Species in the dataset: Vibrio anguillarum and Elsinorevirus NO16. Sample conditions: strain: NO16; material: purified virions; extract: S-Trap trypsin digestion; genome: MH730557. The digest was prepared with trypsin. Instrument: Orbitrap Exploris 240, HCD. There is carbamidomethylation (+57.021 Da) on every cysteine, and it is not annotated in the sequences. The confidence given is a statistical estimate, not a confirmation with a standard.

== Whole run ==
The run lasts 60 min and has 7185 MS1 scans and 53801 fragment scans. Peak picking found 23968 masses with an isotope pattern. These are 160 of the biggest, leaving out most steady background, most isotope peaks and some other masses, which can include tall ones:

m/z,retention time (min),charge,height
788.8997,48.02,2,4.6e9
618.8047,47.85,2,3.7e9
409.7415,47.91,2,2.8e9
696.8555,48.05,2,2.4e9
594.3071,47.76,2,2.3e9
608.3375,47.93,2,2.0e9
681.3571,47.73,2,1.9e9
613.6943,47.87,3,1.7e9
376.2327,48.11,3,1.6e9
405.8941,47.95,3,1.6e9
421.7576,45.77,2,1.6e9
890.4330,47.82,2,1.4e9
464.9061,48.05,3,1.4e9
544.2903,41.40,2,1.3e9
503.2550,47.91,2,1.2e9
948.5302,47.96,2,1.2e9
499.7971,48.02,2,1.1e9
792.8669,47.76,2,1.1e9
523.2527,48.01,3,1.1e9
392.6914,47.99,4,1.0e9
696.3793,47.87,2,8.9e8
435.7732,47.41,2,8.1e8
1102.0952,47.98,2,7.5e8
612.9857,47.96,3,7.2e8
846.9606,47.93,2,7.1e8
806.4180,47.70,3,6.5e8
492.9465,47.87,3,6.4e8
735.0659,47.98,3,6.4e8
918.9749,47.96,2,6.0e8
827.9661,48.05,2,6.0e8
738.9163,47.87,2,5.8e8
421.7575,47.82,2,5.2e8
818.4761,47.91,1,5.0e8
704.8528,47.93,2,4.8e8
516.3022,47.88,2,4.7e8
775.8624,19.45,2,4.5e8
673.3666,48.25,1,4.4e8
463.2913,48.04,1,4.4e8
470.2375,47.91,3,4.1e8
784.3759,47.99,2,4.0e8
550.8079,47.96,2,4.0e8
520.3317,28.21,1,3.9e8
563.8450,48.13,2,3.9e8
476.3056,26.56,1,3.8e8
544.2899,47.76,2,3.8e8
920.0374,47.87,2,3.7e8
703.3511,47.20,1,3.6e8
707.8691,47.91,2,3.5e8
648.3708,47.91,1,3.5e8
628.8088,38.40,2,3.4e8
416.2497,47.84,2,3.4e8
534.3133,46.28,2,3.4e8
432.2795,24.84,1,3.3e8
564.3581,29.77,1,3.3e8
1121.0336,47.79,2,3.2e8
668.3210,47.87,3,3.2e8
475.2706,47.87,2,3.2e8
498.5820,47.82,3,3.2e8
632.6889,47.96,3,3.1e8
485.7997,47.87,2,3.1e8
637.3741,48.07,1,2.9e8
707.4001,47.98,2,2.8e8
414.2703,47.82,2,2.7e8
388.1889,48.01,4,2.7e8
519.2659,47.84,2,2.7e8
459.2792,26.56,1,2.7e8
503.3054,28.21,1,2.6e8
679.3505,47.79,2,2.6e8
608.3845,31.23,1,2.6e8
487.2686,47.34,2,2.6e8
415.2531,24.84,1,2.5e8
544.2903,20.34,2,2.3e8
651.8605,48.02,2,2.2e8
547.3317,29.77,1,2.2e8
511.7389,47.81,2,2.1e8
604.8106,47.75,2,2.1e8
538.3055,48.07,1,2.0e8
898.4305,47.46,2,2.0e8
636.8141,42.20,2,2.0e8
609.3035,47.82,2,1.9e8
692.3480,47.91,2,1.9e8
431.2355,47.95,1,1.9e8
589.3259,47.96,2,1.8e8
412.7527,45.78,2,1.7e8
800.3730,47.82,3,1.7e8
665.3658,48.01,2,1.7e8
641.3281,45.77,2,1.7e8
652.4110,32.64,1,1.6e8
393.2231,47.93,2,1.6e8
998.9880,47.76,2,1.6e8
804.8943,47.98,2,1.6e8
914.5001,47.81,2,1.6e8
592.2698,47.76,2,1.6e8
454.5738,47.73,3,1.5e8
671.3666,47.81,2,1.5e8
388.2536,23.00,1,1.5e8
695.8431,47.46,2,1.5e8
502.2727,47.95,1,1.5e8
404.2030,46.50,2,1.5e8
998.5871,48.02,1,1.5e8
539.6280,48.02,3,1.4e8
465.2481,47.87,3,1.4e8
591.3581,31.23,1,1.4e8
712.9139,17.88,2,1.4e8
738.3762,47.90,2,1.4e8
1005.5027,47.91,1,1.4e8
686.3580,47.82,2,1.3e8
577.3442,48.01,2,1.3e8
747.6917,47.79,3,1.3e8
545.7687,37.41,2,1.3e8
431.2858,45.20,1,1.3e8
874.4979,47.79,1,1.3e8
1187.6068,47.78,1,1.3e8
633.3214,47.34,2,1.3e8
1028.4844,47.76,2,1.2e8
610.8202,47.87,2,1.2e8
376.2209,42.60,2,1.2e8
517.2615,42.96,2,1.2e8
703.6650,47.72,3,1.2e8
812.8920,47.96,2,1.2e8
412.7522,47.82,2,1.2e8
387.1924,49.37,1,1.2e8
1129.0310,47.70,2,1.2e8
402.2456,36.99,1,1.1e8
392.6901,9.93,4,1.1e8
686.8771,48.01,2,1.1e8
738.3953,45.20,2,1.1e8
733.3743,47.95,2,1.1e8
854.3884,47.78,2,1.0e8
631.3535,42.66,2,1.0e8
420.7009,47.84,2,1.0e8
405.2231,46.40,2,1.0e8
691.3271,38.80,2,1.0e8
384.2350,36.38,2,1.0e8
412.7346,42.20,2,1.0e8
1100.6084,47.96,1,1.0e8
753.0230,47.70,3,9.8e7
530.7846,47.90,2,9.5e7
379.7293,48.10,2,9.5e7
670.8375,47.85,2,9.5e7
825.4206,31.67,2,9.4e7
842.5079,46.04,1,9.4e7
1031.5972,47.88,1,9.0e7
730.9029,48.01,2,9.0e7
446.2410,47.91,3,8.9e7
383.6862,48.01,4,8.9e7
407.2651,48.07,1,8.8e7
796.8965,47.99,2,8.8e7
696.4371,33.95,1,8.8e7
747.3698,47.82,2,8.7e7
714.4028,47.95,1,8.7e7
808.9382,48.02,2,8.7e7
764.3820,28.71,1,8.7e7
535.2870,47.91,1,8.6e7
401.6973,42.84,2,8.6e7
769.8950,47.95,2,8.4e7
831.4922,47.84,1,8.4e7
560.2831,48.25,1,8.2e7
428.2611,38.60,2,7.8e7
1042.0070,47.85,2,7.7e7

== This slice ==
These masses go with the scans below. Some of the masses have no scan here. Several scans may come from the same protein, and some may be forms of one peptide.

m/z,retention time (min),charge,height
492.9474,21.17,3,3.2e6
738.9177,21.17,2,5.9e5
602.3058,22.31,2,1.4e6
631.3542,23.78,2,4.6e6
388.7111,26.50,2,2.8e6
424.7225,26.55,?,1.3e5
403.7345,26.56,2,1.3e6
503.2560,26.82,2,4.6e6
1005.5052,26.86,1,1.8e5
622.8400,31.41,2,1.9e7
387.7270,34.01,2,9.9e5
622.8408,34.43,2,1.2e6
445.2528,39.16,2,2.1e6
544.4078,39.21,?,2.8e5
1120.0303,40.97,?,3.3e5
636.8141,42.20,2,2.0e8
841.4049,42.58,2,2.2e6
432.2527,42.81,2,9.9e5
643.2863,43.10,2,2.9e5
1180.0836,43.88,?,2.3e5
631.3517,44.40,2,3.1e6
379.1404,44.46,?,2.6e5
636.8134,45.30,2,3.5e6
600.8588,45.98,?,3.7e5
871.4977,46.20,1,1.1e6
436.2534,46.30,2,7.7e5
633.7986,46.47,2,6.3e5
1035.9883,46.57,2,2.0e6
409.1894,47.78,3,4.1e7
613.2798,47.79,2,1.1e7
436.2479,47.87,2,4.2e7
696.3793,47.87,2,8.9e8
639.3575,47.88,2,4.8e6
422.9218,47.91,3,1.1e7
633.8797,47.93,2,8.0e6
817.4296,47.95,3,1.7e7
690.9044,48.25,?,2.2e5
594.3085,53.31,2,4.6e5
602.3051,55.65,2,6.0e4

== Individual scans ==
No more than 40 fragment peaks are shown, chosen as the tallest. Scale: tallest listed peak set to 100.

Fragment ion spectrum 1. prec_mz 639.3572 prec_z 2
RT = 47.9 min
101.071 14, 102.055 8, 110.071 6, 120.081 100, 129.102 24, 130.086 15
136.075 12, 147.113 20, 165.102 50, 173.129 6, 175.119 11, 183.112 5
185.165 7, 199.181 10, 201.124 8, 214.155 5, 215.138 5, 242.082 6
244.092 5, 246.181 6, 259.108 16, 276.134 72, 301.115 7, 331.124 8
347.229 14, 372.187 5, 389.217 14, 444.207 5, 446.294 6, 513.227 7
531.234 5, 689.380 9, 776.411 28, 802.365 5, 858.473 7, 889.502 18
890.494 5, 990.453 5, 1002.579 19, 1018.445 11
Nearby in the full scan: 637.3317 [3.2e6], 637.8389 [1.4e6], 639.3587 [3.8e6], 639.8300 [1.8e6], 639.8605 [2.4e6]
Suggested sequence: FQLLSGGEVTVK
Certainty: confident
Marked peaks: 147.113 -> y1 | 246.181 -> y2 | 347.229 -> y3 | 446.294 -> y4 | 689.380 -> y7 | 776.411 -> y8 | 889.502 -> y9 | 1002.579 -> y10 | 276.134 -> b2 | 389.217 -> b3 | 129.102 -> y1-H2O | 130.086 -> y1-NH3 | 259.108 -> b2-NH3 | 372.187 -> b3-NH3 | 173.129 -> int(LS-CO) | 183.112 -> int(LS-H2O) | 201.124 -> int(LS) | 244.092 -> int(GGE) | 331.124 -> int(SGGE) | 101.071 -> imm Q | 102.055 -> imm E | 120.081 -> imm F

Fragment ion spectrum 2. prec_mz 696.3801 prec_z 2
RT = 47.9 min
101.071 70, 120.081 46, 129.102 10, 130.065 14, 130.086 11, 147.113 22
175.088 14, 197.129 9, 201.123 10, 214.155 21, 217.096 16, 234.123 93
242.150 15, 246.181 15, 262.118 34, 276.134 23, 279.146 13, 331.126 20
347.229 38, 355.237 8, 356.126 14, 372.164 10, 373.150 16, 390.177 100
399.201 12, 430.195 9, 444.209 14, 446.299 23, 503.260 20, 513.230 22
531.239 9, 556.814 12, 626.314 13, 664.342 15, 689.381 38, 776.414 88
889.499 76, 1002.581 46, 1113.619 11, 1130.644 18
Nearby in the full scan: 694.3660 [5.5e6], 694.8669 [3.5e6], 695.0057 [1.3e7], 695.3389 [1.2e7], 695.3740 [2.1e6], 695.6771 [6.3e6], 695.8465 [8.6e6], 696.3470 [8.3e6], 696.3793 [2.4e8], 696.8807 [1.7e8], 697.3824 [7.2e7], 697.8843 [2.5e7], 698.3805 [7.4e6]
Compared with scan 1, this peptide measures about 114.05 Da heavier. The two peak together, so the shorter may have broken off the longer in the ion source. Shared peaks include scan 1's y1, y2, y3, y4, y7, y8, y9 and y10. Shifted by that mass: scan 1's b2 to 390.177 (b3 here), b3 to 503.260 (b4 here).
Suggested sequence: NFQLLSGGEVTVK
Certainty: confident
Marked peaks: 147.113 -> y1 | 246.181 -> y2 | 347.229 -> y3 | 446.299 -> y4 | 689.381 -> y7 | 776.414 -> y8 | 889.499 -> y9 | 1002.581 -> y10 | 1130.644 -> y11 | 262.118 -> b2 | 390.177 -> b3 | 503.260 -> b4 | 129.102 -> y1-H2O | 130.086 -> y1-NH3 | 1113.619 -> y11-NH3 | 556.814 -> y11-H2O++ | 372.164 -> b3-H2O | 373.150 -> b3-NH3 | 234.123 -> a2 | 201.123 -> int(LS) | 214.155 -> int(QL-CO) | 242.150 -> int(QL) | 276.134 -> int(FQ) | 331.126 -> int(SGGE) | 101.071 -> imm Q | 120.081 -> imm F

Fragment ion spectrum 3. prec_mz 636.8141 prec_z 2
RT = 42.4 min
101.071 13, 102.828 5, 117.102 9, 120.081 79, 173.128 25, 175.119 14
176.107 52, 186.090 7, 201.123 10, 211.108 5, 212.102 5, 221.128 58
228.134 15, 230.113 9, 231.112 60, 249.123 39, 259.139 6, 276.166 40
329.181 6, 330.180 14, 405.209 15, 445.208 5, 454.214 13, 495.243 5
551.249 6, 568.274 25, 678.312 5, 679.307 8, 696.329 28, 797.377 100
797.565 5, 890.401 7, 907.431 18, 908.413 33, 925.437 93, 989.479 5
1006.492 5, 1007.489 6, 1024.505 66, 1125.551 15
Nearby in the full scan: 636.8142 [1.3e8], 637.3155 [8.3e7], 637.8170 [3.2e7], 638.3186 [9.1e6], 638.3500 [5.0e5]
Suggested sequence: FTVQTQYETR
Certainty: confident
Marked peaks: 175.119 -> y1 | 276.166 -> y2 | 405.209 -> y3 | 568.274 -> y4 | 696.329 -> y5 | 797.377 -> y6 | 925.437 -> y7 | 1024.505 -> y8 | 1125.551 -> y9 | 249.123 -> b2 | 259.139 -> y2-NH3 | 551.249 -> y4-NH3 | 679.307 -> y5-NH3 | 907.431 -> y7-H2O | 908.413 -> y7-NH3 | 454.214 -> y7-H2O++ | 1006.492 -> y8-H2O | 231.112 -> b2-H2O | 330.180 -> b3-H2O | 221.128 -> a2 | 173.128 -> int(TV-CO) | 201.123 -> int(TV) | 212.102 -> int(QT-H2O) | 228.134 -> int(VQ) | 230.113 -> int(QT) | 329.181 -> int(TVQ) | 101.071 -> imm Q | 120.081 -> imm F | 1007.489 -> y8-H2O 13C

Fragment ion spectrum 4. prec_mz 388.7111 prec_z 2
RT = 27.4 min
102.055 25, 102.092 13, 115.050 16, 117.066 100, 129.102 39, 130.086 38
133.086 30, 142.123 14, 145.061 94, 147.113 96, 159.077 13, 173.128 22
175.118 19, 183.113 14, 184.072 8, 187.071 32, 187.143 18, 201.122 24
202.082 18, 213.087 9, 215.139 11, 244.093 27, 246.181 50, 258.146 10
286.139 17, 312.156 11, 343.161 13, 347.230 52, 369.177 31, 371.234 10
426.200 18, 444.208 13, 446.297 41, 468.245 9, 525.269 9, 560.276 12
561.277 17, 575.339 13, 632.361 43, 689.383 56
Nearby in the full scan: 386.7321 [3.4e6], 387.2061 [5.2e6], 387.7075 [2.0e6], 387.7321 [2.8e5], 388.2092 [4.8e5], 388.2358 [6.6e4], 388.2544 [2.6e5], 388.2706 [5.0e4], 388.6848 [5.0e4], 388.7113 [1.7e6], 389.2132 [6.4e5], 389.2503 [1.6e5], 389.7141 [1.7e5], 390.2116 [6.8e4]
Against scan 1, the neutral mass is about 501.29 Da lighter. Recurring here: that scan's y1, y2, y3, y4 and y7.
Suggested sequence: SGGEVTVK
Certainty: confident
Marked peaks: 147.113 -> y1 | 246.181 -> y2 | 347.230 -> y3 | 446.297 -> y4 | 575.339 -> y5 | 632.361 -> y6 | 689.383 -> y7 | 145.061 -> b2 | 202.082 -> b3 | 129.102 -> y1-H2O | 130.086 -> y1-NH3 | 215.139 -> y4-NH3++ | 184.072 -> b3-H2O | 117.066 -> a2 | 115.050 -> int(GG) | 159.077 -> int(GE-CO) | 173.128 -> int(VT-CO) | 183.113 -> int(VT-H2O) | 187.071 -> int(GE) | 201.122 -> int(VT) | 244.093 -> int(GGE) | 286.139 -> int(GEV) | 343.161 -> int(GGEV) | 102.055 -> imm E

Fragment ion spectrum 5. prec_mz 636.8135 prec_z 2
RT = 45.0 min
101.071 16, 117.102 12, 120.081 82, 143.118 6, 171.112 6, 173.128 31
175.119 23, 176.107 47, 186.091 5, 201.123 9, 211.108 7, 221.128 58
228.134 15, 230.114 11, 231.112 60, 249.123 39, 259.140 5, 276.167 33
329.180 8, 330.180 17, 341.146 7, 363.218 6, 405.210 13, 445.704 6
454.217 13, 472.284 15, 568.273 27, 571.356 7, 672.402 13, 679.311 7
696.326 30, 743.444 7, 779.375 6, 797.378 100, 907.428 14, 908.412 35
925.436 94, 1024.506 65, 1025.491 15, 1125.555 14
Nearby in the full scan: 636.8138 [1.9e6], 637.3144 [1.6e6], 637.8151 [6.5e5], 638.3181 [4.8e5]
Same precursor as scan 3, but 3 min later. The peaks in common include that scan's y2, y3, y4, y5, y6, y7, y8 and y9.
Suggested sequence: FTVQTQYETR
Certainty: confident
Marked peaks: 175.119 -> y1 | 276.167 -> y2 | 405.210 -> y3 | 568.273 -> y4 | 696.326 -> y5 | 797.378 -> y6 | 925.436 -> y7 | 1024.506 -> y8 | 1125.555 -> y9 | 249.123 -> b2 | 259.140 -> y2-NH3 | 779.375 -> y6-H2O | 907.428 -> y7-H2O | 908.412 -> y7-NH3 | 454.217 -> y7-H2O++ | 231.112 -> b2-H2O | 330.180 -> b3-H2O | 221.128 -> a2 | 173.128 -> int(TV-CO) | 201.123 -> int(TV) | 228.134 -> int(VQ) | 230.114 -> int(QT) | 329.180 -> int(TVQ) | 101.071 -> imm Q | 120.081 -> imm F

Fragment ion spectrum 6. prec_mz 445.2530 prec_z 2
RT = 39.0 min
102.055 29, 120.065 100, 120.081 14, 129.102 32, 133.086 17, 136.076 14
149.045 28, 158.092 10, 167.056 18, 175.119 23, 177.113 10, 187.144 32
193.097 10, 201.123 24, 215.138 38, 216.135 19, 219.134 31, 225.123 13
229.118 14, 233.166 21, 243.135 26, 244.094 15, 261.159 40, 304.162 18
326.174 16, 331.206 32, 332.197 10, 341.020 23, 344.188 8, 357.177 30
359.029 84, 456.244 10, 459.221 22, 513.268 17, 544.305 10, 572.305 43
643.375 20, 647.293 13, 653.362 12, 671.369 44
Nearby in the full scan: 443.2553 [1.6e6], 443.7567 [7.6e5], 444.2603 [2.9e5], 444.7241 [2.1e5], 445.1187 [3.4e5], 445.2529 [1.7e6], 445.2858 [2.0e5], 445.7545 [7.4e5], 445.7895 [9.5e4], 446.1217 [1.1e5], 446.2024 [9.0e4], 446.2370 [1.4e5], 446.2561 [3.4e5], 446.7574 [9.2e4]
Suggested sequence: SKQDLVVT
Certainty: confident
Marked peaks: 120.065 -> y1 | 219.134 -> y2 | 216.135 -> b2 | 459.221 -> b4 | 572.305 -> b5 | 671.369 -> b6 | 102.055 -> y1-H2O | 201.123 -> y2-H2O | 653.362 -> b6-H2O | 643.375 -> a6 | 357.177 -> int(QDL) | 456.244 -> int(QDLV)

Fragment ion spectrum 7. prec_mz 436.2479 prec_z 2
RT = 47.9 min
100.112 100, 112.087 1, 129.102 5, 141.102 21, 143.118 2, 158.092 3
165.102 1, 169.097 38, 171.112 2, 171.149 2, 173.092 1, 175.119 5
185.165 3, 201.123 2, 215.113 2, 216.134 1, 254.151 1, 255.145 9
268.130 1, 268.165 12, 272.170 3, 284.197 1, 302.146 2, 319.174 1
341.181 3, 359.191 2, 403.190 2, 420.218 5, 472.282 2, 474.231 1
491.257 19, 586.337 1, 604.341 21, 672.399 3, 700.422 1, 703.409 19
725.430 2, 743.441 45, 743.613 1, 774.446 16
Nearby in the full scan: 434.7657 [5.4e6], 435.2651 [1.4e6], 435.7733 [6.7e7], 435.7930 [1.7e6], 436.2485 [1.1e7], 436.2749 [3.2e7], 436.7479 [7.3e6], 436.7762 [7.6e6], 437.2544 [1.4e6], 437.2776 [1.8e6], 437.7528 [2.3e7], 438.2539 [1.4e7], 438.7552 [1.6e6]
Suggested sequence: PAVIATSGR
Certainty: fairly confident
Marked peaks: 175.119 -> y1 | 319.174 -> y3 | 420.218 -> y4 | 491.257 -> y5 | 604.341 -> y6 | 703.409 -> y7 | 774.446 -> y8 | 169.097 -> b2 | 268.165 -> b3 | 158.092 -> y1-NH3 | 215.113 -> y2-NH3 | 302.146 -> y3-NH3 | 403.190 -> y4-NH3 | 474.231 -> y5-NH3 | 141.102 -> a2 | 143.118 -> int(AV-CO) | 171.112 -> int(AV) | 173.092 -> int(AT) | 284.197 -> int(AVI) | 112.087 -> imm R-NH3

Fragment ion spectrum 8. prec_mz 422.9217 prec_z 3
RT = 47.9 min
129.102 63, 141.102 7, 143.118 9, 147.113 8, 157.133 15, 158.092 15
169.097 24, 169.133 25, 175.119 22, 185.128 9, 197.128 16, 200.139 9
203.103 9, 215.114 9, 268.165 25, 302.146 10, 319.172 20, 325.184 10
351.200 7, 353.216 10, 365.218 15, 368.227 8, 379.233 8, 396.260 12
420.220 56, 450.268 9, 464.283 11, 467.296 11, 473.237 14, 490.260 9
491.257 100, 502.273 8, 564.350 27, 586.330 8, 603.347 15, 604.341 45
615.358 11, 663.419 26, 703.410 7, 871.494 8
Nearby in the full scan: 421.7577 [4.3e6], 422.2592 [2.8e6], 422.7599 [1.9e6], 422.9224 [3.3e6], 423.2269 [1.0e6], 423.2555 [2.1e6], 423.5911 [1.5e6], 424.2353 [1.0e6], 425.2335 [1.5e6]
Relative to scan 7, this peptide measures about 395.26 Da heavier. Recurring here: that scan's y1, y3, y4, y5, y6 and y7. Shifted by that mass: that scan's b2 to 564.350 (b6 here), b3 to 663.419 (b7 here).
Suggested sequence: AKPVPAVIATSGR
Certainty: confident
Marked peaks: 175.119 -> y1 | 319.172 -> y3 | 420.220 -> y4 | 491.257 -> y5 | 604.341 -> y6 | 703.410 -> y7 | 871.494 -> y9 | 200.139 -> b2 | 396.260 -> b4 | 564.350 -> b6 | 663.419 -> b7 | 158.092 -> y1-NH3 | 215.114 -> y2-NH3 | 302.146 -> y3-NH3 | 586.330 -> y6-H2O | 379.233 -> b4-NH3 | 141.102 -> int(PA-CO) | 157.133 -> int(IA-CO) | 169.097 -> int(PA) | 169.133 -> int(PV-CO) | 185.128 -> int(IA) | 197.128 -> int(PV) | 268.165 -> int(VPA) | 365.218 -> int(PVPA) | 464.283 -> int(PVPAV)

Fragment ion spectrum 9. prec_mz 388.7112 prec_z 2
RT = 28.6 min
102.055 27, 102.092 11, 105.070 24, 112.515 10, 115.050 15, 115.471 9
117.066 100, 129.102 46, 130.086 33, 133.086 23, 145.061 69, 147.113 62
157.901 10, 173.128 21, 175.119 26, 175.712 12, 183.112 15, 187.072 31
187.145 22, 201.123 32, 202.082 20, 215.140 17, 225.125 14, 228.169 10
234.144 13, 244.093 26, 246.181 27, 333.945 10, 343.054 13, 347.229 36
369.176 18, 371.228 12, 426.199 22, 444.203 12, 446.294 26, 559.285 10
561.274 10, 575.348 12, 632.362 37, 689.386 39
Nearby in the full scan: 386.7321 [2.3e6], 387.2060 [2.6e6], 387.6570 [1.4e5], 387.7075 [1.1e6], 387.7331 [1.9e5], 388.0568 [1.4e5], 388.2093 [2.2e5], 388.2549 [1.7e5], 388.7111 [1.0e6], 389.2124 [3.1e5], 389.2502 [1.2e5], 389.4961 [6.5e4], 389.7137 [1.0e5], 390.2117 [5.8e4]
The same precursor as scan 4. The peaks in common include that scan's b2, b3, y1, y2, y3, y4, y6 and y7.
Suggested sequence: SGGEVTVK
Certainty: confident
Marked peaks: 147.113 -> y1 | 246.181 -> y2 | 347.229 -> y3 | 446.294 -> y4 | 632.362 -> y6 | 689.386 -> y7 | 145.061 -> b2 | 202.082 -> b3 | 129.102 -> y1-H2O | 130.086 -> y1-NH3 | 228.169 -> y2-H2O | 215.140 -> y4-NH3++ | 117.066 -> a2 | 115.050 -> int(GG) | 173.128 -> int(VT-CO) | 183.112 -> int(VT-H2O) | 187.072 -> int(GE) | 201.123 -> int(VT) | 244.093 -> int(GGE) | 102.055 -> imm E

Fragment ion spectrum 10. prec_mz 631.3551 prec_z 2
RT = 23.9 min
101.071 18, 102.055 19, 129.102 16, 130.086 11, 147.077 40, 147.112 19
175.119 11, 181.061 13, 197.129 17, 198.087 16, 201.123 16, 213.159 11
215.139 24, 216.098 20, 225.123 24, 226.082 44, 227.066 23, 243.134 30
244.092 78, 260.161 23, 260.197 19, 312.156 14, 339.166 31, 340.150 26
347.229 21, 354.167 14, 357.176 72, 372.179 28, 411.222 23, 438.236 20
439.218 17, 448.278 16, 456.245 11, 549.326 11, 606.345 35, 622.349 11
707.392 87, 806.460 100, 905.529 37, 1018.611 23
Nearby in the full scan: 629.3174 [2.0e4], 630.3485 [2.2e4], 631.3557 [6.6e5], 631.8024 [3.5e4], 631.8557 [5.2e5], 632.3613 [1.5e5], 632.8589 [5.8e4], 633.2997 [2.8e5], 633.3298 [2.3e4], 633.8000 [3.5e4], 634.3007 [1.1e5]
Suggested sequence: QDLVVTGTTSIK
Certainty: confident
Marked peaks: 147.112 -> y1 | 260.197 -> y2 | 347.229 -> y3 | 448.278 -> y4 | 549.326 -> y5 | 606.345 -> y6 | 707.392 -> y7 | 806.460 -> y8 | 905.529 -> y9 | 1018.611 -> y10 | 244.092 -> b2 | 357.176 -> b3 | 456.245 -> b4 | 129.102 -> y1-H2O | 130.086 -> y1-NH3 | 226.082 -> b2-H2O | 227.066 -> b2-NH3 | 339.166 -> b3-H2O | 340.150 -> b3-NH3 | 438.236 -> b4-H2O | 439.218 -> b4-NH3 | 101.071 -> a1 | 216.098 -> a2 | 622.349 -> prec-H2O++ | 201.123 -> int(VT) | 213.159 -> int(LV)

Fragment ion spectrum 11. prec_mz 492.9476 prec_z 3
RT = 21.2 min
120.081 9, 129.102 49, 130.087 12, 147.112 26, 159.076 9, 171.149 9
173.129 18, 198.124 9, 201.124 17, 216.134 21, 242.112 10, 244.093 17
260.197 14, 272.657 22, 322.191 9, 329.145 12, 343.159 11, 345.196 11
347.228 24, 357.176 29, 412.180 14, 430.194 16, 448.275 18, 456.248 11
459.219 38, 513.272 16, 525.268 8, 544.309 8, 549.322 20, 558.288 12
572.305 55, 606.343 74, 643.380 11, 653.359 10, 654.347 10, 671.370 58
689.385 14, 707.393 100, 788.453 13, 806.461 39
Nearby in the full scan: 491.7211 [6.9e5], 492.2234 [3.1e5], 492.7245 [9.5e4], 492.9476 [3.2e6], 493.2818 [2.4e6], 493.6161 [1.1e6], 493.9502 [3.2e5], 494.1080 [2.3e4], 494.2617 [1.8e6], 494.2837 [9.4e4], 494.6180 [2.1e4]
Compared with scan 10, the neutral mass is about 215.13 Da heavier. The peaks in common include that scan's y1, y2, y3, y4, y5, y6, y7 and y8. Moved by the same mass: that scan's b2 to 459.219 (b4 here), b3 to 572.305 (b5 here), b4 to 671.370 (b6 here).
Suggested sequence: SKQDLVVTGTTSIK
Certainty: confident
Marked peaks: 147.112 -> y1 | 260.197 -> y2 | 347.228 -> y3 | 448.275 -> y4 | 549.322 -> y5 | 606.343 -> y6 | 707.393 -> y7 | 806.461 -> y8 | 216.134 -> b2 | 459.219 -> b4 | 572.305 -> b5 | 671.370 -> b6 | 129.102 -> y1-H2O | 130.087 -> y1-NH3 | 689.385 -> y7-H2O | 345.196 -> y7-H2O++ | 788.453 -> y8-H2O | 198.124 -> b2-H2O | 653.359 -> b6-H2O | 654.347 -> b6-NH3 | 456.248 -> b9-NH3++ | 544.309 -> a5 | 643.380 -> a6 | 159.076 -> int(TG) | 173.129 -> int(VT-CO) | 201.124 -> int(VT) | 244.093 -> int(QD) | 357.176 -> int(QDL)

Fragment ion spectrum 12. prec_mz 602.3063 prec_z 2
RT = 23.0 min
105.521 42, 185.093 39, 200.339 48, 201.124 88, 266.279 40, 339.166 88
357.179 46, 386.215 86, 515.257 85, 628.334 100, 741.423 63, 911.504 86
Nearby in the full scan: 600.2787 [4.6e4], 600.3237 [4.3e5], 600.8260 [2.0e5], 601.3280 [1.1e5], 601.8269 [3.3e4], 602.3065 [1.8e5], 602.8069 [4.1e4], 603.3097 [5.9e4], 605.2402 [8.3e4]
Suggested sequence: VESM(+15.99)LIEPNR
Certainty: fairly confident
Marked peaks: 386.215 -> y3 | 515.257 -> y4 | 628.334 -> y5 | 741.423 -> y6 | 201.124 -> a2

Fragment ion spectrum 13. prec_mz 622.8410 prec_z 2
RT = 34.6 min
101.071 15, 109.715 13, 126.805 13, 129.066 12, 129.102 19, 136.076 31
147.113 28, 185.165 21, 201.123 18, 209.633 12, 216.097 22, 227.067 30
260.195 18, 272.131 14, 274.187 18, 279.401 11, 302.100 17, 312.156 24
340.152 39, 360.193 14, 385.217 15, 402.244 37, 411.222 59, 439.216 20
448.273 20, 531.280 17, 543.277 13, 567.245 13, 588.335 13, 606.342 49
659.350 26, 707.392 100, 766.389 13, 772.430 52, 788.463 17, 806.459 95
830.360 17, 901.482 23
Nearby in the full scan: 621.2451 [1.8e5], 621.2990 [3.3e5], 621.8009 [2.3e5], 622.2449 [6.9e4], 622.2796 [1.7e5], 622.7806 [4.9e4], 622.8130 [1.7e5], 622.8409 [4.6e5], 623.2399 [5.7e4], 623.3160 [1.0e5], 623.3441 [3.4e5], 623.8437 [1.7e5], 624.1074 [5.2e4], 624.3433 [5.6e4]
Against scan 10, this peptide measures about 17.03 Da lighter. Shared peaks include scan 10's y1, y2, y4, y6, y7 and y8. Moved by the same mass: scan 10's b2 to 227.067, b3 to 340.152, b4 to 439.216.
Suggested sequence: (-17.03)-QDLVVTGTTSIK
Certainty: confident
Marked peaks: 147.113 -> y1 | 260.195 -> y2 | 448.273 -> y4 | 606.342 -> y6 | 707.392 -> y7 | 806.459 -> y8 | 227.067 -> b2 | 340.152 -> b3 | 439.216 -> b4 | 129.102 -> y1-H2O | 588.335 -> y6-H2O | 788.463 -> y8-H2O | 312.156 -> a3 | 411.222 -> a4 | 201.123 -> int(VT) | 101.071 -> imm Q

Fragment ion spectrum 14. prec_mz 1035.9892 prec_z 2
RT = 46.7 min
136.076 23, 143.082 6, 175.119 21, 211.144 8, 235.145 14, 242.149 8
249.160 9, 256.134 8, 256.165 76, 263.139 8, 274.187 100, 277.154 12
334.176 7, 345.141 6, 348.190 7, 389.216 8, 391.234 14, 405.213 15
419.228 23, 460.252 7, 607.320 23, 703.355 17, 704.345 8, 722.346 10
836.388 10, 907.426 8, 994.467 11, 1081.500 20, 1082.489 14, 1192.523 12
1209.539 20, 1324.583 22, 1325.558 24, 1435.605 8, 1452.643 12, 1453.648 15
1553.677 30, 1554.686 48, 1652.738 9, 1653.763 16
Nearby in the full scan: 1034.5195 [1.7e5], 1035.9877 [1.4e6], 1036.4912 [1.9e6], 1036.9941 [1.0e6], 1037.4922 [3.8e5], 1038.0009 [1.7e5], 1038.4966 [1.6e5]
Suggested sequence: AAIYVTQDQSSANDFADVR
Certainty: confident
Marked peaks: 175.119 -> y1 | 274.187 -> y2 | 389.216 -> y3 | 460.252 -> y4 | 607.320 -> y5 | 722.346 -> y6 | 836.388 -> y7 | 907.426 -> y8 | 994.467 -> y9 | 1081.500 -> y10 | 1209.539 -> y11 | 1324.583 -> y12 | 1452.643 -> y13 | 1553.677 -> y14 | 1652.738 -> y15 | 143.082 -> b2 | 256.165 -> b3 | 419.228 -> b4 | 1192.523 -> y11-NH3 | 1435.605 -> y13-NH3 | 391.234 -> a4 | 235.145 -> int(YV-CO) | 249.160 -> int(IY-CO) | 263.139 -> int(YV) | 277.154 -> int(IY) | 345.141 -> int(TQD) | 348.190 -> int(AIY) | 136.076 -> imm Y | 1453.648 -> y13 13C | 1554.686 -> y14 13C

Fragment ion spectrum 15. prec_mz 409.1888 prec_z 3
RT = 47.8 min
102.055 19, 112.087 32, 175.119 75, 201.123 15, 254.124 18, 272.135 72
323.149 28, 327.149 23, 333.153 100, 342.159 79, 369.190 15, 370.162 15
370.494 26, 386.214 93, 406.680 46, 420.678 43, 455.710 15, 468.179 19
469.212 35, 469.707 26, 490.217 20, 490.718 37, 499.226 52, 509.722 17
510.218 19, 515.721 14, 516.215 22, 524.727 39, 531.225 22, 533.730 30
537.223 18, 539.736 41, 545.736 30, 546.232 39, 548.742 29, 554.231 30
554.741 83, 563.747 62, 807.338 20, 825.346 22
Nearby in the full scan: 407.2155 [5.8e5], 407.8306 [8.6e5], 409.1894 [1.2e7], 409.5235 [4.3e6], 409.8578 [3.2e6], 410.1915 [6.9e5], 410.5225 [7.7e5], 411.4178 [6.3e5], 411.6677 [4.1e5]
Suggested sequence: VESMLIEPNR plus a calcium ion in place of two protons (+37.947 Da), site not determined
Certainty: fairly confident
Marked peaks: 175.119 -> y1 | 386.214 -> y3 | 455.710 -> y7++ | 499.226 -> y8++ | 333.153 -> y8+++ | 563.747 -> y9++ | 272.135 -> y2-NH3 | 369.190 -> y3-NH3 | 490.217 -> y8-H2O++ | 554.741 -> y9-H2O++ | 201.123 -> a2 | 102.055 -> imm E | 112.087 -> imm R-NH3

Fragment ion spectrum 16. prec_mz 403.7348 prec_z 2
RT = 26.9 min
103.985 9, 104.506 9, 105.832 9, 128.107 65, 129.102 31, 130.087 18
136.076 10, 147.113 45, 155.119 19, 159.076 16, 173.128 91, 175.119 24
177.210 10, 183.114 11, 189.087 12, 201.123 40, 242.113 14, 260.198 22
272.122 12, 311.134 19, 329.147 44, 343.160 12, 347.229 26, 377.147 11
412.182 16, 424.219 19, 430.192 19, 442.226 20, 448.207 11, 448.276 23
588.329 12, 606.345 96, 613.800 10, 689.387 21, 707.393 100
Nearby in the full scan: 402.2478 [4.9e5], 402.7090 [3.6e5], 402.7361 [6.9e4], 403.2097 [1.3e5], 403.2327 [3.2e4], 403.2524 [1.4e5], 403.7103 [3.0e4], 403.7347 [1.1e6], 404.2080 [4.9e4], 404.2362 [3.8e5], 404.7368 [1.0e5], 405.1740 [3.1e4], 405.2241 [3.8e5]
Compared with scan 10, the neutral mass is about 455.24 Da lighter. Recurring here: that scan's y1, y2, y3, y4, y6 and y7.
Suggested sequence: VTGTTSIK
Certainty: confident
Marked peaks: 147.113 -> y1 | 260.198 -> y2 | 347.229 -> y3 | 448.276 -> y4 | 606.345 -> y6 | 707.393 -> y7 | 201.123 -> b2 | 129.102 -> y1-H2O | 130.087 -> y1-NH3 | 588.329 -> y6-H2O | 689.387 -> y7-H2O | 183.114 -> b2-H2O | 442.226 -> b5-H2O | 173.128 -> a2 | 159.076 -> int(TG) | 189.087 -> int(TS)

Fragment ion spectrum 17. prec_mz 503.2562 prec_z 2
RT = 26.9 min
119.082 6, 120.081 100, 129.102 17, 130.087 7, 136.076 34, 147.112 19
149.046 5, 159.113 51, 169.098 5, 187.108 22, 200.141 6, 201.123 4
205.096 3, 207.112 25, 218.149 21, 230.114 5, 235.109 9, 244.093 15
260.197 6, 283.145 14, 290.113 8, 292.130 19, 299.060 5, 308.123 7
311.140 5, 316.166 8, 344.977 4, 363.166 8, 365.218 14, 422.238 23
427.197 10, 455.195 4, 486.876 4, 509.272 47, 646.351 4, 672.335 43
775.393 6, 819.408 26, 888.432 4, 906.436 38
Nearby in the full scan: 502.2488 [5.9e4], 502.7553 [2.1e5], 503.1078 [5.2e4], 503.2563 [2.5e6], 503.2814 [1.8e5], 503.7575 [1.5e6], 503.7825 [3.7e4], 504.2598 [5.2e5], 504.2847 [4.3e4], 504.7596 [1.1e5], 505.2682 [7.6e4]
Suggested sequence: VSFYSGFAK
Certainty: confident
Marked peaks: 147.112 -> y1 | 218.149 -> y2 | 365.218 -> y3 | 422.238 -> y4 | 509.272 -> y5 | 672.335 -> y6 | 819.408 -> y7 | 906.436 -> y8 | 187.108 -> b2 | 129.102 -> y1-H2O | 130.087 -> y1-NH3 | 200.141 -> y2-H2O | 201.123 -> y2-NH3 | 888.432 -> y8-H2O | 169.098 -> b2-H2O | 316.166 -> b3-H2O | 159.113 -> a2 | 205.096 -> int(GF) | 207.112 -> int(SF-CO) | 235.109 -> int(SF) | 283.145 -> int(FY-CO) | 290.113 -> int(YSG-H2O) | 292.130 -> int(SGF) | 308.123 -> int(YSG) | 311.140 -> int(FY) | 363.166 -> int(SGFA) | 455.195 -> int(FYSG) | 120.081 -> imm F | 136.076 -> imm Y

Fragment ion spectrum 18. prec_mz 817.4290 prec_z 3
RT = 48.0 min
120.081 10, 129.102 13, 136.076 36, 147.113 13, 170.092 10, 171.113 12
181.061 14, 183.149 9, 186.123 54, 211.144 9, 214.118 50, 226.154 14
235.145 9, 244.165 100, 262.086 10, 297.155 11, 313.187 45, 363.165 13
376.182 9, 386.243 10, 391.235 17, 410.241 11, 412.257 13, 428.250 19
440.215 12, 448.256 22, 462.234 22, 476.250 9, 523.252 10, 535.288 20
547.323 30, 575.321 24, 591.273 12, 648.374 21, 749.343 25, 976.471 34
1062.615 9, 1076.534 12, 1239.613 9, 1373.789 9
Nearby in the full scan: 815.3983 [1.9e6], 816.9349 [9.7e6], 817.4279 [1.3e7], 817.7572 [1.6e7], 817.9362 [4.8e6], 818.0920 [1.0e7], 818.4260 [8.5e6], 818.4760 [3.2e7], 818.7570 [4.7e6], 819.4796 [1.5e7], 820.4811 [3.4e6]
Suggested sequence: NVVVFPLNDTIYVGGLGTSQNDK
Certainty: fairly confident
Marked peaks: 147.113 -> y1 | 376.182 -> y3 | 591.273 -> y5 | 749.343 -> y7 | 976.471 -> y10 | 214.118 -> b2 | 313.187 -> b3 | 412.257 -> b4 | 129.102 -> y1-H2O | 186.123 -> a2 | 440.215 -> int(PLND) | 120.081 -> imm F | 136.076 -> imm Y

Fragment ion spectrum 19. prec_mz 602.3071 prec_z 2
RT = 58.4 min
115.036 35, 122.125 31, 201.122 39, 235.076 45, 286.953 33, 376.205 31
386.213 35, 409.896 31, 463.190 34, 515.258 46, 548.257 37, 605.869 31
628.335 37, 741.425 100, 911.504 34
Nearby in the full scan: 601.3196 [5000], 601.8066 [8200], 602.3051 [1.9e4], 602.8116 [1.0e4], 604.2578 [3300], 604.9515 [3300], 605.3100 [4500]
Same precursor as scan 12, but 35 min later. Recurring here: that scan's y3, y4, y5 and y6.
Suggested sequence: VESM(+15.99)LIEPNR
Certainty: fairly confident
Marked peaks: 386.213 -> y3 | 515.258 -> y4 | 628.335 -> y5 | 741.425 -> y6 | 463.190 -> b4 | 201.122 -> a2 | 235.076 -> int(SM(+15.99))

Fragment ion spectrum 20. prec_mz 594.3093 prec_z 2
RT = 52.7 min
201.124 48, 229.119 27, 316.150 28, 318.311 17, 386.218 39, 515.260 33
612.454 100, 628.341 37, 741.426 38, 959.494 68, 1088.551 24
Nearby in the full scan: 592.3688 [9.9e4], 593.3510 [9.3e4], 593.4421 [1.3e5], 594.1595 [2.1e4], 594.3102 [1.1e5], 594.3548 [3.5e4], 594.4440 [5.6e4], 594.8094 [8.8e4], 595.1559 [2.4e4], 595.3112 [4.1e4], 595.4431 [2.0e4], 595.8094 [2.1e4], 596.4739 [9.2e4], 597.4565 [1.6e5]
Against scan 12, this peptide measures about 15.99 Da lighter. Shared peaks include scan 12's y3, y4, y5 and y6.
Suggested sequence: VESMLIEPNR
Certainty: confident
Marked peaks: 386.218 -> y3 | 515.260 -> y4 | 628.341 -> y5 | 741.426 -> y6 | 959.494 -> y8 | 1088.551 -> y9 | 229.119 -> b2 | 316.150 -> b3 | 201.124 -> a2

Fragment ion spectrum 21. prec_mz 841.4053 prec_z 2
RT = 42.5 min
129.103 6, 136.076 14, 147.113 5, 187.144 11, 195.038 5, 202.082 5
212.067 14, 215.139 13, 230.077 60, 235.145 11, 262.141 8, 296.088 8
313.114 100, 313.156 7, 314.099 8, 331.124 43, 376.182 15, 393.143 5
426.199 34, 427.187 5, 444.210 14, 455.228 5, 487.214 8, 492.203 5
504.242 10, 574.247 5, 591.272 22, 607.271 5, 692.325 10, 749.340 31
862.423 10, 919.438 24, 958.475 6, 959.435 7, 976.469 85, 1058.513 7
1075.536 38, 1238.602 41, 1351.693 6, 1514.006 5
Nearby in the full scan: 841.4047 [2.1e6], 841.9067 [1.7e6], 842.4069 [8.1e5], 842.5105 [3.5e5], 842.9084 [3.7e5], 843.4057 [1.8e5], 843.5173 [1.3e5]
Compared with scan 18, the neutral mass is about 768.47 Da lighter. Recurring here: that scan's y1, y3, y5, y7 and y10.
Suggested sequence: NDTIYVGGLGTSQNDK
Certainty: confident
Marked peaks: 147.113 -> y1 | 262.141 -> y2 | 376.182 -> y3 | 504.242 -> y4 | 591.272 -> y5 | 692.325 -> y6 | 749.340 -> y7 | 862.423 -> y8 | 919.438 -> y9 | 976.469 -> y10 | 1075.536 -> y11 | 1238.602 -> y12 | 1351.693 -> y13 | 230.077 -> b2 | 331.124 -> b3 | 444.210 -> b4 | 607.271 -> b5 | 129.103 -> y1-H2O | 487.214 -> y4-NH3 | 574.247 -> y5-NH3 | 959.435 -> y10-NH3 | 1058.513 -> y11-NH3 | 212.067 -> b2-H2O | 313.114 -> b3-H2O | 314.099 -> b3-NH3 | 426.199 -> b4-H2O | 427.187 -> b4-NH3 | 202.082 -> a2 | 187.144 -> int(TI-CO) | 215.139 -> int(TI) | 136.076 -> imm Y

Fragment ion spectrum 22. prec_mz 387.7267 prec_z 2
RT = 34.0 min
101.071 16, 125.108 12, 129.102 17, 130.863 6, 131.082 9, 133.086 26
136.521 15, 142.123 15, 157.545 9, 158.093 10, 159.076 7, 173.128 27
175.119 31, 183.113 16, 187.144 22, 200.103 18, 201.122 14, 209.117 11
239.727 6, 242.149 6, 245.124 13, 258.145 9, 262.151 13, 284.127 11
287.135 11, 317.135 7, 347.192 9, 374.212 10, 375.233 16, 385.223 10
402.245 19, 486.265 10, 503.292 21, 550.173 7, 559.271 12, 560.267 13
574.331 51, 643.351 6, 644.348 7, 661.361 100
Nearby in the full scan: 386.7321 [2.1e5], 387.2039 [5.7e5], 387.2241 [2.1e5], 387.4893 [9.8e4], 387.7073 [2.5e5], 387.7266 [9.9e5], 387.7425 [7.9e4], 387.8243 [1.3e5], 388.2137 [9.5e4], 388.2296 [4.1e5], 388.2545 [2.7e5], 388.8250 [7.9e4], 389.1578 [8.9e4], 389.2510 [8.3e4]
Suggested sequence: LSAQISR
Certainty: confident
Marked peaks: 175.119 -> y1 | 262.151 -> y2 | 375.233 -> y3 | 503.292 -> y4 | 574.331 -> y5 | 661.361 -> y6 | 201.122 -> b2 | 158.093 -> y1-NH3 | 245.124 -> y2-NH3 | 486.265 -> y4-NH3 | 643.351 -> y6-H2O | 183.113 -> b2-H2O | 173.128 -> a2 | 131.082 -> int(SA-CO) | 159.076 -> int(SA) | 200.103 -> int(AQ) | 242.149 -> int(QI) | 287.135 -> int(SAQ) | 101.071 -> imm Q

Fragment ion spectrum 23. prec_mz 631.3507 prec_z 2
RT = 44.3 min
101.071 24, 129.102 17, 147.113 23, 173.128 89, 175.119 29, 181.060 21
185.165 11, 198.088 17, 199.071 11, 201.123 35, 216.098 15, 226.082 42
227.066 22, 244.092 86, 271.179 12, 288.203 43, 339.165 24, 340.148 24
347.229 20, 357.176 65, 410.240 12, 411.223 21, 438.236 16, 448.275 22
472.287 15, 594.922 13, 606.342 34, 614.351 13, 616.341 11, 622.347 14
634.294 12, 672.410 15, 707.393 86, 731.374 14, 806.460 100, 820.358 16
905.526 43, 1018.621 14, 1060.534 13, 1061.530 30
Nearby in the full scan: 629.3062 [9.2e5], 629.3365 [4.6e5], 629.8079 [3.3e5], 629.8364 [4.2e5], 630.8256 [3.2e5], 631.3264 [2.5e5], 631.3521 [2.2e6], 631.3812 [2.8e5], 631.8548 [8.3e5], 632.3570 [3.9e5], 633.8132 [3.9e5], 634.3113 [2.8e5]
Same precursor as scan 10, but 20 min later. The peaks in common include scan 10's y1, y3, y4, y6, y7, y8, y9 and y10.
Suggested sequence: QDLVVTGTTSIK
Certainty: confident
Marked peaks: 147.113 -> y1 | 347.229 -> y3 | 448.275 -> y4 | 606.342 -> y6 | 707.393 -> y7 | 806.460 -> y8 | 905.526 -> y9 | 1018.621 -> y10 | 244.092 -> b2 | 357.176 -> b3 | 129.102 -> y1-H2O | 226.082 -> b2-H2O | 227.066 -> b2-NH3 | 339.165 -> b3-H2O | 340.148 -> b3-NH3 | 438.236 -> b4-H2O | 101.071 -> a1 | 216.098 -> a2 | 622.347 -> prec-H2O++ | 173.128 -> int(VT-CO) | 201.123 -> int(VT)

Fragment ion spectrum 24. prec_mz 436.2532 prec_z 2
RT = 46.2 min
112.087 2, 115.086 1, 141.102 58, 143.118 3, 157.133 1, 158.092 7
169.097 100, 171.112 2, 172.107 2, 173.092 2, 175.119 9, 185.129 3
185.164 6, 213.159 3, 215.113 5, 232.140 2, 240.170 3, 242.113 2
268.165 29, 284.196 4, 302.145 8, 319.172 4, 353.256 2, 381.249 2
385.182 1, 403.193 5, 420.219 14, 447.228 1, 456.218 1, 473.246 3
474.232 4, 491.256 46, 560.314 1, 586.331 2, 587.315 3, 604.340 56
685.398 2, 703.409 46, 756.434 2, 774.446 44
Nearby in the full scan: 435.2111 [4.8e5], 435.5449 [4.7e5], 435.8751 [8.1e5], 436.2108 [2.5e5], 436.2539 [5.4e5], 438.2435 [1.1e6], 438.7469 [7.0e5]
Same precursor as scan 7, but 2 min earlier. Shared peaks include that scan's b3, y1, y3, y4, y5, y6, y7 and y8.
Suggested sequence: PAVIATSGR
Certainty: confident
Marked peaks: 175.119 -> y1 | 232.140 -> y2 | 319.172 -> y3 | 420.219 -> y4 | 491.256 -> y5 | 604.340 -> y6 | 703.409 -> y7 | 774.446 -> y8 | 169.097 -> b2 | 268.165 -> b3 | 381.249 -> b4 | 158.092 -> y1-NH3 | 215.113 -> y2-NH3 | 302.145 -> y3-NH3 | 403.193 -> y4-NH3 | 473.246 -> y5-H2O | 474.232 -> y5-NH3 | 586.331 -> y6-H2O | 587.315 -> y6-NH3 | 685.398 -> y7-H2O | 756.434 -> y8-H2O | 141.102 -> a2 | 240.170 -> a3 | 353.256 -> a4 | 143.118 -> int(AV-CO) | 157.133 -> int(IA-CO) | 171.112 -> int(AV) | 173.092 -> int(AT) | 185.129 -> int(IA) | 185.164 -> int(VI-CO) | 213.159 -> int(VI) | 284.196 -> int(AVI) | 112.087 -> imm R-NH3

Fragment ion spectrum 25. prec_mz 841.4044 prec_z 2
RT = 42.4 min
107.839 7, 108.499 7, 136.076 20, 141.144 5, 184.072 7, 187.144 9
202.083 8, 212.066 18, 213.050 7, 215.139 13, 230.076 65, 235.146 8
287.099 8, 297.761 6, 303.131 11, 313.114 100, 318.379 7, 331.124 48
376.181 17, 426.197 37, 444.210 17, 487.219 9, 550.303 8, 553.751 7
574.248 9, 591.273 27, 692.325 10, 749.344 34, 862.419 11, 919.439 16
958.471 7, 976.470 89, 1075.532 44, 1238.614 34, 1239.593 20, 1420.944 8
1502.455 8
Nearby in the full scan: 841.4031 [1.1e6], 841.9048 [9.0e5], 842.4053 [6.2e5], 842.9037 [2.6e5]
The same precursor as scan 21 and at about the same time. Recurring here: that scan's y5, y6, y7, y8, y9, y10, y11 and y12.
Suggested sequence: NDTIYVGGLGTSQNDK
Certainty: confident
Marked peaks: 376.181 -> y3 | 591.273 -> y5 | 692.325 -> y6 | 749.344 -> y7 | 862.419 -> y8 | 919.439 -> y9 | 976.470 -> y10 | 1075.532 -> y11 | 1238.614 -> y12 | 230.076 -> b2 | 331.124 -> b3 | 444.210 -> b4 | 487.219 -> y4-NH3 | 574.248 -> y5-NH3 | 958.471 -> y10-H2O | 212.066 -> b2-H2O | 213.050 -> b2-NH3 | 313.114 -> b3-H2O | 426.197 -> b4-H2O | 202.083 -> a2 | 303.131 -> a3 | 187.144 -> int(TI-CO) | 215.139 -> int(TI) | 136.076 -> imm Y

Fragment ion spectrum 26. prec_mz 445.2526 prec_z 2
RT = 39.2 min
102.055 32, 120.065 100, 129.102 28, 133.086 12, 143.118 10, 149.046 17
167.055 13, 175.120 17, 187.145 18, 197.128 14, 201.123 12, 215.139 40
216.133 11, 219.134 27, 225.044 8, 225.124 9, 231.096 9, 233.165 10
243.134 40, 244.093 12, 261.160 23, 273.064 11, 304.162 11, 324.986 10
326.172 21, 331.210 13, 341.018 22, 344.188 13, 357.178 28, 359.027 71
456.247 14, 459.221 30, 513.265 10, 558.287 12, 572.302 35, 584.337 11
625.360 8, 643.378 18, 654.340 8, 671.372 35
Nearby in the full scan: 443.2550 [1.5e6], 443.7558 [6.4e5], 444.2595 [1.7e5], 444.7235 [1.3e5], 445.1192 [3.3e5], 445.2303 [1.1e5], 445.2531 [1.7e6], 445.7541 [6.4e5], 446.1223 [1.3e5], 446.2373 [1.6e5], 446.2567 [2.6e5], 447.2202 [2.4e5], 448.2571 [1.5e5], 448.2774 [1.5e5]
The same precursor as scan 6 and at about the same time. Shared peaks include that scan's b2, b4, b5, b6, y1 and y2.
Suggested sequence: SKQDLVVT
Certainty: confident
Marked peaks: 120.065 -> y1 | 219.134 -> y2 | 216.133 -> b2 | 459.221 -> b4 | 572.302 -> b5 | 671.372 -> b6 | 102.055 -> y1-H2O | 201.123 -> y2-H2O | 654.340 -> b6-NH3 | 643.378 -> a6 | 357.178 -> int(QDL) | 456.247 -> int(QDLV)

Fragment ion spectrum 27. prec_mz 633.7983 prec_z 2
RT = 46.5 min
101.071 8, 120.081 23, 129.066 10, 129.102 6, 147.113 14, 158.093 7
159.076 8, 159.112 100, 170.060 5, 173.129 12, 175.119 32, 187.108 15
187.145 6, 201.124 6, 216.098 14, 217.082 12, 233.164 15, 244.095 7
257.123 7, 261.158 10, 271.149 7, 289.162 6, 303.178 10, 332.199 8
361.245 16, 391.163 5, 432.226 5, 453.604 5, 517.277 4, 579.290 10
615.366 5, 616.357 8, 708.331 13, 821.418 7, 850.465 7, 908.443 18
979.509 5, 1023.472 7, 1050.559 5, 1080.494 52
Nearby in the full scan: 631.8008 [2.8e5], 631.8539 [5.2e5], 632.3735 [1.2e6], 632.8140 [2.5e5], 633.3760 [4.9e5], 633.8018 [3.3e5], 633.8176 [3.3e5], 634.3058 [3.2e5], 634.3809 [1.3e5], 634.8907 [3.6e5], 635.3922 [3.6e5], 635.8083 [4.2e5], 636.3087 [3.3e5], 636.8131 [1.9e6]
Suggested sequence: SVGDSLEFEQR
Certainty: confident
Marked peaks: 175.119 -> y1 | 303.178 -> y2 | 432.226 -> y3 | 579.290 -> y4 | 708.331 -> y5 | 821.418 -> y6 | 908.443 -> y7 | 1023.472 -> y8 | 1080.494 -> y9 | 187.108 -> b2 | 158.093 -> y1-NH3 | 159.112 -> a2 | 173.129 -> int(SL-CO) | 201.124 -> int(SL) | 101.071 -> imm Q | 120.081 -> imm F

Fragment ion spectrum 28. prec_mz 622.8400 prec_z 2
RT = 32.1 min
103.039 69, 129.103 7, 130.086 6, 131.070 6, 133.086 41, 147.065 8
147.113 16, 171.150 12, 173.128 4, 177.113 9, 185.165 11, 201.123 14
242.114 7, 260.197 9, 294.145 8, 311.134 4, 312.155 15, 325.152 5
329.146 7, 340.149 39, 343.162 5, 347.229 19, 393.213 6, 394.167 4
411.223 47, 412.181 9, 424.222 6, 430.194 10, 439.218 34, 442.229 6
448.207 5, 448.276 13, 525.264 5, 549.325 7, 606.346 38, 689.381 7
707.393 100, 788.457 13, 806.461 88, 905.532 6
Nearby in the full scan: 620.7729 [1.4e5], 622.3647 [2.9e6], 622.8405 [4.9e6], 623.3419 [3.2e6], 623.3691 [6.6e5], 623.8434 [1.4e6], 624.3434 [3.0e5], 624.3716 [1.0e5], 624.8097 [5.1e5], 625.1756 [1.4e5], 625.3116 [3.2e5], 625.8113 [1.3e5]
Same precursor as scan 13, but 3 min earlier. Shared peaks include scan 13's b3, b4, y1, y2, y4, y6, y7 and y8.
Suggested sequence: (-17.03)-QDLVVTGTTSIK
Certainty: confident
Marked peaks: 147.113 -> y1 | 260.197 -> y2 | 347.229 -> y3 | 448.276 -> y4 | 549.325 -> y5 | 606.346 -> y6 | 707.393 -> y7 | 806.461 -> y8 | 905.532 -> y9 | 340.149 -> b3 | 439.218 -> b4 | 129.103 -> y1-H2O | 130.086 -> y1-NH3 | 689.381 -> y7-H2O | 788.457 -> y8-H2O | 312.155 -> a3 | 411.223 -> a4 | 173.128 -> int(VT-CO) | 201.123 -> int(VT)

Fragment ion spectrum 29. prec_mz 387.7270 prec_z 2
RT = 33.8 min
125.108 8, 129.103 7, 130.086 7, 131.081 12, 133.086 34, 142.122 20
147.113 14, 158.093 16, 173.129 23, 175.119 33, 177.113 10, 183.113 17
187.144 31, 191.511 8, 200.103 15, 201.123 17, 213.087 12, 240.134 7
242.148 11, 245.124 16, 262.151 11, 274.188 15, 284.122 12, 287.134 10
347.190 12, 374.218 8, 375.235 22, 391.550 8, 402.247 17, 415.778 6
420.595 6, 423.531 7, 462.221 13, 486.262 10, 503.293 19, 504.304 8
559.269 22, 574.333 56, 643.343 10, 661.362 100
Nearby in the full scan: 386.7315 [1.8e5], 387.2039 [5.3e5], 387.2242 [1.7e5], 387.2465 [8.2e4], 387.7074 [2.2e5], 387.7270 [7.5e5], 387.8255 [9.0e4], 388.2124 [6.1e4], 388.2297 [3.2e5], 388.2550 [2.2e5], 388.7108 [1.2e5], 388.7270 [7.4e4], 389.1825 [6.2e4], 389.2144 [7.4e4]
The same precursor as scan 22 and at about the same time. Recurring here: scan 22's b2, y1, y2, y3, y4, y5 and y6.
Suggested sequence: LSAQISR
Certainty: confident
Marked peaks: 175.119 -> y1 | 262.151 -> y2 | 375.235 -> y3 | 503.293 -> y4 | 574.333 -> y5 | 661.362 -> y6 | 201.123 -> b2 | 158.093 -> y1-NH3 | 245.124 -> y2-NH3 | 486.262 -> y4-NH3 | 183.113 -> b2-H2O | 173.129 -> a2 | 200.103 -> int(AQ) | 242.148 -> int(QI) | 287.134 -> int(SAQ)

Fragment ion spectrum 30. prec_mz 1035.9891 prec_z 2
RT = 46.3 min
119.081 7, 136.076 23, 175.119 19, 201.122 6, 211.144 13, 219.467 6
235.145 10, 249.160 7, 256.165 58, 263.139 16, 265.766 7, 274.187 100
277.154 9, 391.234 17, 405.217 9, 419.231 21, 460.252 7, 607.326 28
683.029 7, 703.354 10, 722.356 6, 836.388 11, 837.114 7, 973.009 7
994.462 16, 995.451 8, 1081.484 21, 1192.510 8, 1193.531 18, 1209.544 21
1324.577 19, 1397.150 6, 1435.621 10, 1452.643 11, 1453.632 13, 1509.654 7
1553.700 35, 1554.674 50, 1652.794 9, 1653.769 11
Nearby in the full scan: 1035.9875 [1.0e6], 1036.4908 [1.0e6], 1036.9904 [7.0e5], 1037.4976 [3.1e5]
The same precursor as scan 14 and at about the same time. Shared peaks include that scan's y6, y7, y9, y10, y11, y12, y13 and y14.
Suggested sequence: AAIYVTQDQSSANDFADVR
Certainty: confident
Marked peaks: 175.119 -> y1 | 274.187 -> y2 | 460.252 -> y4 | 607.326 -> y5 | 722.356 -> y6 | 836.388 -> y7 | 994.462 -> y9 | 1081.484 -> y10 | 1209.544 -> y11 | 1324.577 -> y12 | 1452.643 -> y13 | 1553.700 -> y14 | 256.165 -> b3 | 419.231 -> b4 | 1192.510 -> y11-NH3 | 1435.621 -> y13-NH3 | 391.234 -> a4 | 201.122 -> int(VT) | 235.145 -> int(YV-CO) | 249.160 -> int(IY-CO) | 263.139 -> int(YV) | 277.154 -> int(IY) | 136.076 -> imm Y

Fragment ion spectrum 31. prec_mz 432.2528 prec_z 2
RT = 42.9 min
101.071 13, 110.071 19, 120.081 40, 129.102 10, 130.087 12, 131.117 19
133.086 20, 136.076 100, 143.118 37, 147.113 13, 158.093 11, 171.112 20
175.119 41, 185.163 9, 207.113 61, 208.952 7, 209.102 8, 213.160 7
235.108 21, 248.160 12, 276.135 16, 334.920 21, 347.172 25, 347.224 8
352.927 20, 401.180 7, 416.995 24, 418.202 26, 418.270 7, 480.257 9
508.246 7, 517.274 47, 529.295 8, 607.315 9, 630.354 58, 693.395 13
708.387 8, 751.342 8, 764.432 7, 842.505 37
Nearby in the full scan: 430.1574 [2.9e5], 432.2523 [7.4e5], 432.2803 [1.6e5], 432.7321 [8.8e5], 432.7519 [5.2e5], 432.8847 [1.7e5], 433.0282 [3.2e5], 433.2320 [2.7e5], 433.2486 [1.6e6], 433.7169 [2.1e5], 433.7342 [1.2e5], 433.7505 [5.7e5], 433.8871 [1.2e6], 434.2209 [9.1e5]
Suggested sequence: VAFQAVTK
Certainty: confident
Marked peaks: 147.113 -> y1 | 248.160 -> y2 | 347.224 -> y3 | 418.270 -> y4 | 693.395 -> y6 | 764.432 -> y7 | 171.112 -> b2 | 517.274 -> b5 | 129.102 -> y1-H2O | 130.087 -> y1-NH3 | 529.295 -> y5-NH3 | 143.118 -> a2 | 347.172 -> int(AFQ) | 101.071 -> imm Q | 120.081 -> imm F

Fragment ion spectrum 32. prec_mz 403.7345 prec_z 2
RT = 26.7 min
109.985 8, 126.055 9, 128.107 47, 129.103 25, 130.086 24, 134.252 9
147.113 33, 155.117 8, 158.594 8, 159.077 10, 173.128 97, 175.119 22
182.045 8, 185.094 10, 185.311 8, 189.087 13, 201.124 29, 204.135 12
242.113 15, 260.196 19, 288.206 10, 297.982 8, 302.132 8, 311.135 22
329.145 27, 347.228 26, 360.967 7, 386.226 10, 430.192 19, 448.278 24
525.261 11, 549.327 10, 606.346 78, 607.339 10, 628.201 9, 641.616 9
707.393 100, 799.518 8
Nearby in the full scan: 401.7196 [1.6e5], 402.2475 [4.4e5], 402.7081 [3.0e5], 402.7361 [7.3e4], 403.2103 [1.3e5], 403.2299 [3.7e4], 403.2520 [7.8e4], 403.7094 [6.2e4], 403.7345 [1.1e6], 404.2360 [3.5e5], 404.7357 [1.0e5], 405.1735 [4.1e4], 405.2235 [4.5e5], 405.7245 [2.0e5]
The same precursor as scan 16 and at about the same time. The peaks in common include scan 16's b2, y1, y2, y3, y4, y6 and y7.
Suggested sequence: VTGTTSIK
Certainty: confident
Marked peaks: 147.113 -> y1 | 260.196 -> y2 | 347.228 -> y3 | 448.278 -> y4 | 549.327 -> y5 | 606.346 -> y6 | 707.393 -> y7 | 201.124 -> b2 | 129.103 -> y1-H2O | 130.086 -> y1-NH3 | 173.128 -> a2 | 159.077 -> int(TG) | 189.087 -> int(TS)

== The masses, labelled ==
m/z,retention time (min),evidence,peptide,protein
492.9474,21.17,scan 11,SKQDLVVTGTTSIK,DUF5666 domain-containing protein (A0AAW4AR97)
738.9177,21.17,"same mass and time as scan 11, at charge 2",SKQDLVVTGTTSIK,DUF5666 domain-containing protein (A0AAW4AR97)
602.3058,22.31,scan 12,VESM(+15.99)LIEPNR,DUF5666 domain-containing protein (A0AAW4AR97)
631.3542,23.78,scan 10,QDLVVTGTTSIK,DUF5666 domain-containing protein (A0AAW4AR97)
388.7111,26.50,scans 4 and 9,SGGEVTVK,DUF5666 domain-containing protein (A0AAW4AR97)
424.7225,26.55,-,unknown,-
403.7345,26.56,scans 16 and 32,VTGTTSIK,DUF5666 domain-containing protein (A0AAW4AR97)
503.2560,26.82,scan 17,VSFYSGFAK,DUF5666 domain-containing protein (A0AAW4AR97)
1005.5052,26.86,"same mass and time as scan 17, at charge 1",VSFYSGFAK,DUF5666 domain-containing protein (A0AAW4AR97)
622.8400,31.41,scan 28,(-17.03)-QDLVVTGTTSIK,DUF5666 domain-containing protein (A0AAW4AR97)
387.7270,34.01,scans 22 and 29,LSAQISR,crp
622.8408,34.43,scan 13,(-17.03)-QDLVVTGTTSIK,DUF5666 domain-containing protein (A0AAW4AR97)
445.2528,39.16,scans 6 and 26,SKQDLVVT,DUF5666 domain-containing protein (A0AAW4AR97)
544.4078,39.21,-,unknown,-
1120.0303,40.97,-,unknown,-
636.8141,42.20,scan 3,FTVQTQYETR,DUF5666 domain-containing protein (A0AAW4AR97)
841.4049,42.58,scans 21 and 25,NDTIYVGGLGTSQNDK,DUF5666 domain-containing protein (A0AAW4AR97)
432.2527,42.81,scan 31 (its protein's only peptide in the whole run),VAFQAVTK,rplT (rests on one peptide)
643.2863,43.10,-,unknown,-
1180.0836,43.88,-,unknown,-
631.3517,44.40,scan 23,QDLVVTGTTSIK,DUF5666 domain-containing protein (A0AAW4AR97)
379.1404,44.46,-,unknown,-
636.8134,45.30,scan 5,FTVQTQYETR,DUF5666 domain-containing protein (A0AAW4AR97)
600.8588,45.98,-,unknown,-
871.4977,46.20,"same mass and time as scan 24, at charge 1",PAVIATSGR,DUF5666 domain-containing protein (A0AAW4AR97)
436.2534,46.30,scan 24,PAVIATSGR,DUF5666 domain-containing protein (A0AAW4AR97)
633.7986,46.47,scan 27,SVGDSLEFEQR,DUF5666 domain-containing protein (A0AAW4AR97)
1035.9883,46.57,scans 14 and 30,AAIYVTQDQSSANDFADVR,DUF5666 domain-containing protein (A0AAW4AR97)
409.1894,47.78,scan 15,"VESMLIEPNR plus a calcium ion in place of two protons (+37.947 Da), site not determined",DUF5666 domain-containing protein (A0AAW4AR97)
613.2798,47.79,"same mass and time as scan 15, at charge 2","VESMLIEPNR plus a calcium ion in place of two protons (+37.947 Da), site not determined",DUF5666 domain-containing protein (A0AAW4AR97)
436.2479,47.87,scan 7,PAVIATSGR,DUF5666 domain-containing protein (A0AAW4AR97)
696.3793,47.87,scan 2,NFQLLSGGEVTVK,DUF5666 domain-containing protein (A0AAW4AR97)
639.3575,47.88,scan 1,FQLLSGGEVTVK,DUF5666 domain-containing protein (A0AAW4AR97)
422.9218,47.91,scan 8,AKPVPAVIATSGR,DUF5666 domain-containing protein (A0AAW4AR97)
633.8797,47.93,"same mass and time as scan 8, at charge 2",AKPVPAVIATSGR,DUF5666 domain-containing protein (A0AAW4AR97)
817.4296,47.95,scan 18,NVVVFPLNDTIYVGGLGTSQNDK,DUF5666 domain-containing protein (A0AAW4AR97)
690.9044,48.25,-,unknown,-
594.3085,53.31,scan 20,VESMLIEPNR,DUF5666 domain-containing protein (A0AAW4AR97)
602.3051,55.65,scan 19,VESM(+15.99)LIEPNR,DUF5666 domain-containing protein (A0AAW4AR97)

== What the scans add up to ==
- Scans 1, 2, 3, 4, 5, 6, 7, 8, 9, 10, 11, 12, 13, 14, 15, 16, 17, 18, 19, 20, 21, 23, 24, 25, 26, 27, 28, 30 and 32: 16 peptides of DUF5666 domain-containing protein (EAY07_15830, A0AAW4AR97). These scans cover residues 8-33, 48-58, 62-80, 84-97, 106-115, 119-141 and 156-174 of its 180 residues.